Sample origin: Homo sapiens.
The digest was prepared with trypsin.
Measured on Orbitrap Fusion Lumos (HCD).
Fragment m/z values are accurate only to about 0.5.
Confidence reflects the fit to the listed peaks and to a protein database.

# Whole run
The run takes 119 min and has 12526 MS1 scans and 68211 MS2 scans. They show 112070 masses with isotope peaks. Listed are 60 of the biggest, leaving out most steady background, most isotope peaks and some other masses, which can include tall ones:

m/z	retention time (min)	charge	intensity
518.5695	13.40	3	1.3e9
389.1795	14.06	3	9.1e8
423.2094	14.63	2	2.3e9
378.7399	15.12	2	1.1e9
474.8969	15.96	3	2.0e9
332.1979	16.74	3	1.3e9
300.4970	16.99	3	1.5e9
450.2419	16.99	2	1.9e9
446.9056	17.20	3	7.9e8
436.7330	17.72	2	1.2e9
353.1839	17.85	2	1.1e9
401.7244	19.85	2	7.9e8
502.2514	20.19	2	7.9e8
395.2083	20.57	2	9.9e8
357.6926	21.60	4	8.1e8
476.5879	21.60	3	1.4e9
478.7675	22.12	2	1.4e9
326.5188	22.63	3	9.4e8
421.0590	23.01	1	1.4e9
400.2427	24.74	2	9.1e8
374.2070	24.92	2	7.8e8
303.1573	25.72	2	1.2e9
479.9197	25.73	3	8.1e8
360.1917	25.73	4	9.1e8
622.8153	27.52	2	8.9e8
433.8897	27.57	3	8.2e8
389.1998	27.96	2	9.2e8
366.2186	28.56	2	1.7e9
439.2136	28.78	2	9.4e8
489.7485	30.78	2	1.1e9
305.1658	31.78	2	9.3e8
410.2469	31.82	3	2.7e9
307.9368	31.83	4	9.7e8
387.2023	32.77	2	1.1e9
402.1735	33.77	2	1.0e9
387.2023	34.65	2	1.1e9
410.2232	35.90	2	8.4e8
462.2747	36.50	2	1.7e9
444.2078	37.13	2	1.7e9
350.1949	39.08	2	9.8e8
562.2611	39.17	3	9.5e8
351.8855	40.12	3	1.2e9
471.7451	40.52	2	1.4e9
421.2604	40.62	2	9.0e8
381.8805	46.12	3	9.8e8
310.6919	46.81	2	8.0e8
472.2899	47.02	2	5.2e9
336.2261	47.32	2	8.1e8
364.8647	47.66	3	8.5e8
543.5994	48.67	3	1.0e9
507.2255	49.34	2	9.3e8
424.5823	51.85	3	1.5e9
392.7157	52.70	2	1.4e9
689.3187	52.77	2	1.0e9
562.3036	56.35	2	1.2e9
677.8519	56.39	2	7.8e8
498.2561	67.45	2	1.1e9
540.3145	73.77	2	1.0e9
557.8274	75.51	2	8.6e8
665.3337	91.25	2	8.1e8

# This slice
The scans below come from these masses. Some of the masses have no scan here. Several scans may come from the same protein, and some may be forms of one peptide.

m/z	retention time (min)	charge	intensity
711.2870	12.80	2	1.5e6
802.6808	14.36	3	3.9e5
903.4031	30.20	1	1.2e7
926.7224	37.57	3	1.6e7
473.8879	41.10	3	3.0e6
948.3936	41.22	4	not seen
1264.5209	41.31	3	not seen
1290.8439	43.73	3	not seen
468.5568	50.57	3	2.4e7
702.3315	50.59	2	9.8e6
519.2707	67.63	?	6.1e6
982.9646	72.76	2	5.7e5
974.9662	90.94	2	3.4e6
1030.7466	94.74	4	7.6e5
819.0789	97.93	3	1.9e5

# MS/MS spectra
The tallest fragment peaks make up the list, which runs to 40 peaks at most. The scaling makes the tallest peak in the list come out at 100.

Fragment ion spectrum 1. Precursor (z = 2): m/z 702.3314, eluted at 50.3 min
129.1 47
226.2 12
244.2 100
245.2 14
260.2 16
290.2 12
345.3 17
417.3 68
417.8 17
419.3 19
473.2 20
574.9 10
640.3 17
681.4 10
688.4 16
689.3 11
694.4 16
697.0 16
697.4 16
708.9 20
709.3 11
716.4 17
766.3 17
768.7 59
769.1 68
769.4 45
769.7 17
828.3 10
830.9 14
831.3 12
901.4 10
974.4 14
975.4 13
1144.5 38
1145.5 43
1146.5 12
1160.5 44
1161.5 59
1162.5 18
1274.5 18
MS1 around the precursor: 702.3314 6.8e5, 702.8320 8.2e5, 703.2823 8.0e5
Possible sequences:
1) MKGLEEPEMDPK, 90%
Interpreted peaks:
244.2: y2+
129.1: y1-H2O+
1160.5: b10+
1144.5: y10+
473.2: y4-NH3+
716.4: y6+
260.2: b2+
688.4: b6+
974.4: y8+
226.2: y2-H2O+
828.3: y7-NH3+

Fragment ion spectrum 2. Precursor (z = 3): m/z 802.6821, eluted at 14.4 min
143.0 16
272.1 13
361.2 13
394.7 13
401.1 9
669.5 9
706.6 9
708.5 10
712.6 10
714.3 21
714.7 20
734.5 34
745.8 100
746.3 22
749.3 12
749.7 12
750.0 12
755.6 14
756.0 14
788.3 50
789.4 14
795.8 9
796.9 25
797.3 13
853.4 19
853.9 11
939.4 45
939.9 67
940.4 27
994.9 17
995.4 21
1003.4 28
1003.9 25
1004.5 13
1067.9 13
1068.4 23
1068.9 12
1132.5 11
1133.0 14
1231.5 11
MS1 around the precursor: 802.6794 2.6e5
Possible sequences:
1) AAEEQGDDQDSEKSKPAGSDGER, 90%
Interpreted peaks:
745.8: b14++
939.9: y18++
788.3: y8+
1003.4: y10+
1003.9: y19++
796.9: precursor-H2O+++
1068.4: y20++
853.4: y16++
994.9: y19-NH3++ or y19-H2O++
143.0: b2+
755.6: y21+++
1133.0: y21++
789.4: y8+ isotope
272.1: b3+
361.2: y3+
394.7: y8++
712.6: y20+++
401.1: b4+
795.8: y15++
669.5: y19+++

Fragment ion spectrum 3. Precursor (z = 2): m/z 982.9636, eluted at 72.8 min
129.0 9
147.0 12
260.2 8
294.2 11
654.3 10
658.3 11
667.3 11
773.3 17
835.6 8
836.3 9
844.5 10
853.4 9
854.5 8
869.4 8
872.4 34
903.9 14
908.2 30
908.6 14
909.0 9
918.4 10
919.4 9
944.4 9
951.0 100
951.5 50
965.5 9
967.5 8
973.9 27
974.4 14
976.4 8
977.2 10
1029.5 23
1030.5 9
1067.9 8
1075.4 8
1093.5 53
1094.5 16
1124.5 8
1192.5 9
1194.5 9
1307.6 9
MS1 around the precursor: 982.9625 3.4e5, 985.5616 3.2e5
Possible sequences:
1) KEVEGDDVPESIMLEM(ox)K, 80%
2) KEVEGDDVPESIM(ox)LEMK, 15%
These differ only in where the modification sits.
Interpreted peaks for the leading candidate:
1093.5: y9+
951.5: b9-H2O+
872.4: b8+
973.9: precursor-H2O++
773.3: b7+
1094.5: y9+ isotope
147.0: y1+
658.3: b6+
667.3: y5+
294.2: y2+
654.3: y11++
129.0: y1-H2O+
1307.6: y11+
1192.5: y10+
1075.4: y9-H2O+

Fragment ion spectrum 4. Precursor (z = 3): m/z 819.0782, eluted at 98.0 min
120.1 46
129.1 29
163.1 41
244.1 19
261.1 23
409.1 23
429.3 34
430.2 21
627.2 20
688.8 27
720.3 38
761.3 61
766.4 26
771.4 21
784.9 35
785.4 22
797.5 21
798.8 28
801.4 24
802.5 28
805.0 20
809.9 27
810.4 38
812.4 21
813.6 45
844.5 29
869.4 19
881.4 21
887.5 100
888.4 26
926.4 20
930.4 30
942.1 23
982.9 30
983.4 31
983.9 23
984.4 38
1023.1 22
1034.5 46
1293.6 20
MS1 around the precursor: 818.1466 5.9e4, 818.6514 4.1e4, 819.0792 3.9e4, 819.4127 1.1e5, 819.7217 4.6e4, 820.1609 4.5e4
Possible sequences: no peptide assigned

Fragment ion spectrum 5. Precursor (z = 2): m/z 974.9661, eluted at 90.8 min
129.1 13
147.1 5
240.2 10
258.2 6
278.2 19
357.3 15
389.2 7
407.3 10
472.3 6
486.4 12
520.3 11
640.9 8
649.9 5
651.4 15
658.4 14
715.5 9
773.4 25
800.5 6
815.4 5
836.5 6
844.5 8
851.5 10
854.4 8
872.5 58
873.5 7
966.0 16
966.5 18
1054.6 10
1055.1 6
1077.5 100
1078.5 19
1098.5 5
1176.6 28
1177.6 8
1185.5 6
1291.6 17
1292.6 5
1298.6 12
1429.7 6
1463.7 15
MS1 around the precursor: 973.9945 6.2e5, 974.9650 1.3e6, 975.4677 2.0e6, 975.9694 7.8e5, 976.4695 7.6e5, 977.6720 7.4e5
Possible sequences:
1) KEVEGDDVPESIMLEMK, 99%
Interpreted peaks:
1077.5: y9+
872.5: b8+
1176.6: y10+
773.4: b7+
1078.5: y9+ isotope
278.2: y2+
1291.6: y11+
966.0: precursor-H2O++
651.4: y5+
357.3: b3+
1463.7: y13+
658.4: b6+
129.1: y1-H2O+
1298.6: b12+
486.4: b4+
520.3: y4+
240.2: b2-H2O+
407.3: y3+
851.5: y7+
715.5: b13++
854.4: b8-H2O+
640.9: b12-H2O++
844.5: a8+
1177.6: y10+ isotope
873.5: b8+ isotope
389.2: y3-H2O+
258.2: b2+
1185.5: b11+
1429.7: b13+
836.5: b15++
147.1: y1+
1292.6: y11+ isotope
1098.5: b10+
649.9: b12++

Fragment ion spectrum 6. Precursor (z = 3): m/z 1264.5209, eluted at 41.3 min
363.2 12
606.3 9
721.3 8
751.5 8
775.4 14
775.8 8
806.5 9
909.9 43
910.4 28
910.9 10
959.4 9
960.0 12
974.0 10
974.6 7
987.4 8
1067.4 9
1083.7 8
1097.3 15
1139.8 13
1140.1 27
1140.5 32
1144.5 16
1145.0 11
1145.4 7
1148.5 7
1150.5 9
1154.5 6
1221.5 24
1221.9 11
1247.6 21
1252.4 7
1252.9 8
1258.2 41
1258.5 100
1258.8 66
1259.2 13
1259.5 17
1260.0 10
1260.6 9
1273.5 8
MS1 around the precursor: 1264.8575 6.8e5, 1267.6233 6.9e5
Possible sequences:
1) EEDEPEERSGDETPGSEVPGDKAAEEQGDDQDSEK at M+1, 40%
Interpreted peaks:
1258.5: precursor-H2O+++
909.9: y17++
1140.5: b10-H2O+
1140.1: y32+++
1247.6: b24-H2O++
1144.5: y22++
775.4: y14++
363.2: y3+
1067.4: y20++
1150.5: y10+
959.4: y18++
606.3: y5+
1273.5: b11+
721.3: y6+
987.4: b18++

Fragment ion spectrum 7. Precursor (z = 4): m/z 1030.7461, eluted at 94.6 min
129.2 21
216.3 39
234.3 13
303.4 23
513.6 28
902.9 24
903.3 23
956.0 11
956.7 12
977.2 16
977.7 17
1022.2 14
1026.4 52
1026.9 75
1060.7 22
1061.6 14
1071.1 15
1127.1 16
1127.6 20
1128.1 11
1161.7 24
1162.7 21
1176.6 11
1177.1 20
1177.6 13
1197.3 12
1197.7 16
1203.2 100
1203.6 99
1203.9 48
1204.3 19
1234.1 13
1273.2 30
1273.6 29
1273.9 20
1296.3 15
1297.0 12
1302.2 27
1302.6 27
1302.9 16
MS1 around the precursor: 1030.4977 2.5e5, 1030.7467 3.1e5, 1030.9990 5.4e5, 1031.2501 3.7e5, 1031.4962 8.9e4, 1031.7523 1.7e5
Possible sequences:
1) SKSPLPPEEEAKDEEEDQTLVNLDTYTSDLHFQVSK at M+1, 85%
Interpreted peaks:
1203.2: y31+++
1026.4: precursor-H2O++++
216.3: b2+
1273.2: y33+++
513.6: b5+
1302.2: y34+++
1161.7: y10+
303.4: b3+
1060.7: y9+
129.2: y1-H2O+
1127.1: b20++
1296.3: b34+++ or y34-H2O+++
1061.6: y9+ isotope
1234.1: b22++
234.3: y2+
1176.6: b21++
956.0: b17++

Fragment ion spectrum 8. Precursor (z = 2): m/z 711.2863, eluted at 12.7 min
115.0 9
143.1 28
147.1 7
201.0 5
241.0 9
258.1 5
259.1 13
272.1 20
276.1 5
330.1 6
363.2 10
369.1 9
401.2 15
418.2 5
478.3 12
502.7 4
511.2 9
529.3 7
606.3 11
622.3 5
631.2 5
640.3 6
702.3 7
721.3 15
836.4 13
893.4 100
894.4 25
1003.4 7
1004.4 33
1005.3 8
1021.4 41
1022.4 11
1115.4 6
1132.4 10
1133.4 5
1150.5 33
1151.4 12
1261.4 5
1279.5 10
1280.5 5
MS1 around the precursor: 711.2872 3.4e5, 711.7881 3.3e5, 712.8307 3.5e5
Relative to scan 2, the neutral mass is about 984.47 Da lighter. Shared peaks include scan 2's b2+, b3+ and b4+. Shifted by that mass, divided by the ion's charge: that scan's y21++ to 640.3 (y11++ here).
Possible sequences:
1) AAEEQGDDQDSEK, 99%
Interpreted peaks:
893.4: y8+
1021.4: y9+
1004.4: y9-NH3+
1150.5: y10+
143.1: b2+
894.4: y8+ isotope
272.1: b3+
721.3: y6+
401.2: b4+
836.4: y7+
259.1: y2-NH3+
1151.4: y10+ isotope
478.3: y4+
606.3: y5+
1022.4: y9+ isotope
363.2: y3+
1132.4: y10-H2O+
1279.5: y11+
511.2: b5-H2O+
115.0: a2+
1005.3: y9-NH3+ isotope
702.3: precursor-H2O++
1003.4: y9-H2O+
529.3: b5+
147.1: y1+
640.3: y11++
1261.4: y11-H2O+
631.2: y11-H2O++
258.1: y2-H2O+
1280.5: y11+ isotope
276.1: y2+

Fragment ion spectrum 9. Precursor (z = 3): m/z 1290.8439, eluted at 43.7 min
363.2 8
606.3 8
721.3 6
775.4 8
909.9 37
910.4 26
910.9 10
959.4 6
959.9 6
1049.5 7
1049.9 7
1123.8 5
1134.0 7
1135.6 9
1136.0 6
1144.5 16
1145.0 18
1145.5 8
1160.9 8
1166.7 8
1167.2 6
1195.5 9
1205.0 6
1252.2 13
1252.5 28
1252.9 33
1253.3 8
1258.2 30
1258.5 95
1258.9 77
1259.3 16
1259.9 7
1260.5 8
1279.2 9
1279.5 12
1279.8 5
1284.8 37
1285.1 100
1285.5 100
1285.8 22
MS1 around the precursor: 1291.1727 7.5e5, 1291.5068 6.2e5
Relative to scan 8, the neutral mass is about 2448.95 Da heavier. Shared peaks include that scan's y3+, y5+, y6+ and y11+.
Possible sequences:
1) EEDEPEERS(ph)GDETPGSEVPGDKAAEEQGDDQDSEK, 55%
2) EEDEPEERSGDET(ph)PGSEVPGDKAAEEQGDDQDSEK, 15%
These differ only in where the modification sits.
Interpreted peaks for the leading candidate:
1285.1: precursor-H2O+++
1258.5: precursor-H3PO4+++
909.9: y17++
1144.5: y22++
1252.2: b23-H2O++
1279.5: y11+
1135.6: y22-H2O++
1195.5: y23++
775.4: y14++
363.2: y3+
606.3: y5+
1134.0: y32-H3PO4+++
721.3: y6+
959.9: y18++
1205.0: y33+++

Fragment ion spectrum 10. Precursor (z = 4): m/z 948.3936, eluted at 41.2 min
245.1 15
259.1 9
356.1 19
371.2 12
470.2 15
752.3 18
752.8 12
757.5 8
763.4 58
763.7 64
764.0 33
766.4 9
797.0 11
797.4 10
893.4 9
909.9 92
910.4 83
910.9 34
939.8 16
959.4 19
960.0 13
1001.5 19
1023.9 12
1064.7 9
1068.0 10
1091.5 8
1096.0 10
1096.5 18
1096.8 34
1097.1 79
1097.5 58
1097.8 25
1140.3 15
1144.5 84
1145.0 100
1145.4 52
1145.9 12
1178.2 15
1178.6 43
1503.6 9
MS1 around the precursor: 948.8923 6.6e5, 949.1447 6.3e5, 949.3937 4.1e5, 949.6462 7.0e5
Possible sequences:
1) EEDEPEERSGDETPGSEVPGDKAAEEQGDDQDSEK, 90%
Interpreted peaks:
1145.0: y22++
909.9: y17++
1097.1: y31+++
763.7: y22+++
1178.6: y33+++
356.1: b3-H2O+
959.4: y18++
752.3: b13++
1023.9: y19++
797.0: y23+++
1096.0: y21++
1503.6: b13+
259.1: b2+
893.4: y8+

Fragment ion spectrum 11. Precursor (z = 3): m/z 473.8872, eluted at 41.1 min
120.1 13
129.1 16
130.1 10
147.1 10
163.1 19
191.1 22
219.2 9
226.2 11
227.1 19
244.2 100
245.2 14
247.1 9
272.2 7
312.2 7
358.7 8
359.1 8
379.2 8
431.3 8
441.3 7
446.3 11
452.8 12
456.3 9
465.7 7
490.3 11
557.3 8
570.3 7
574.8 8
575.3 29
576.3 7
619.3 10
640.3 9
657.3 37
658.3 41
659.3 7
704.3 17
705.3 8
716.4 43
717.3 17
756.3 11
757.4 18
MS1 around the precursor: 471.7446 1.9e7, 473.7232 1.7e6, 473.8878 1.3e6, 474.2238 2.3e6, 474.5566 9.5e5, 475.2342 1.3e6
Relative to scan 1, the neutral mass is about 15.99 Da heavier. Recurring here: that scan's y2+ and y6+. Shifted by that mass: that scan's b6+ to 704.3.
Possible sequences:
1) M(ox)KGLEEPEMDPK, 99%
Interpreted peaks:
244.2: y2+
716.4: y6+
575.3: b5+
227.1: y2-NH3+
717.3: y6+ isotope
704.3: b6+
129.1: y1-H2O+
120.1: a1+
490.3: y4+
446.3: b4+
226.2: y2-H2O+
619.3: y5+
147.1: y1+
705.3: b6+ isotope
557.3: b5-H2O+
358.7: y6++
465.7: b8++
576.3: b5+ isotope

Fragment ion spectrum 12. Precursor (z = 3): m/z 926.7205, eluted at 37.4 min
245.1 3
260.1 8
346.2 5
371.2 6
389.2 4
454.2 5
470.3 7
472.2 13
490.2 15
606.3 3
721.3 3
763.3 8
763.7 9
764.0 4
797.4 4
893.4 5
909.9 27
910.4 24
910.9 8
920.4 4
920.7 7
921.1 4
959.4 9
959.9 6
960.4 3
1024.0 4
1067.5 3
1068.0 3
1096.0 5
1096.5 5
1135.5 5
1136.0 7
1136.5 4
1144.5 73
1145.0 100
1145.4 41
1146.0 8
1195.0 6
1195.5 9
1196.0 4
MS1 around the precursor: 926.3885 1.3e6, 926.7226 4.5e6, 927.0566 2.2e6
Possible sequences:
1) SGDETPGSEVPGDKAAEEQGDDQDSEK at M+1, 75%
2) SGDETPGSEVPGDKAAEEQ(deam)GDDQDSEK, 10%
A deamidated peptide is hard to tell from a heavier isotope of the unmodified one.
Interpreted peaks for the leading candidate:
1145.0: y22++
909.9: y17++
490.2: b5+
472.2: b5-H2O+
959.4: b10+ or y18++
763.7: y22+++
260.1: b3+
920.7: precursor-H2O+++
1195.0: y23++
371.2: b4-H2O+
893.4: y8+
1096.0: y21++
346.2: y3-NH3+
389.2: b4+
1024.0: y19++
606.3: y5+
721.3: y6+
1067.5: y20++

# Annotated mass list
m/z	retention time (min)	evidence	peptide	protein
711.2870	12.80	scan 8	AAEEQGDDQDSEK	HNRNPUL2
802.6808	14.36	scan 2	AAEEQGDDQDSEKSKPAGSDGER	HNRNPUL2
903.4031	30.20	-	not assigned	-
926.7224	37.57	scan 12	SGDETPGSEVPGDKAAEEQGDDQDSEK at M+1 (uncertain)	HNRNPUL2
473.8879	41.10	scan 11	M(ox)KGLEEPEMDPK	HNRNPUL2
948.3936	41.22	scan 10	EEDEPEERSGDETPGSEVPGDKAAEEQGDDQDSEK	HNRNPUL2
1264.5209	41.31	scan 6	EEDEPEERSGDETPGSEVPGDKAAEEQGDDQDSEK at M+1 (only a guess)	HNRNPUL2, if the peptide is right
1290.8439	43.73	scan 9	EEDEPEERS(ph)GDETPGSEVPGDKAAEEQGDDQDSEK (uncertain)	HNRNPUL2, if the peptide is right
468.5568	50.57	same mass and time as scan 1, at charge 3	MKGLEEPEMDPK	HNRNPUL2
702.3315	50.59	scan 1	MKGLEEPEMDPK	HNRNPUL2
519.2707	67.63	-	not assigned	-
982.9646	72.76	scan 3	KEVEGDDVPESIMLEM(ox)K (site uncertain)	HNRNPUL2
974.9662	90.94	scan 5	KEVEGDDVPESIMLEMK	HNRNPUL2
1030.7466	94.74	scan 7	SKSPLPPEEEAKDEEEDQTLVNLDTYTSDLHFQVSK at M+1	HNRNPUL2
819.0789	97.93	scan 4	not assigned	-

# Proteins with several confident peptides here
- Scans 1, 2, 3, 5, 7, 8, 10, 11 and 12: 7 peptides of Heterogeneous nuclear ribonucleoprotein U-like protein 2 (HNRNPUL2, Q1KMD3). These scans cover residues 153-197, 226-261, 495-506 and 577-593 of its 747 residues. Scans 6 and 9 may belong here too.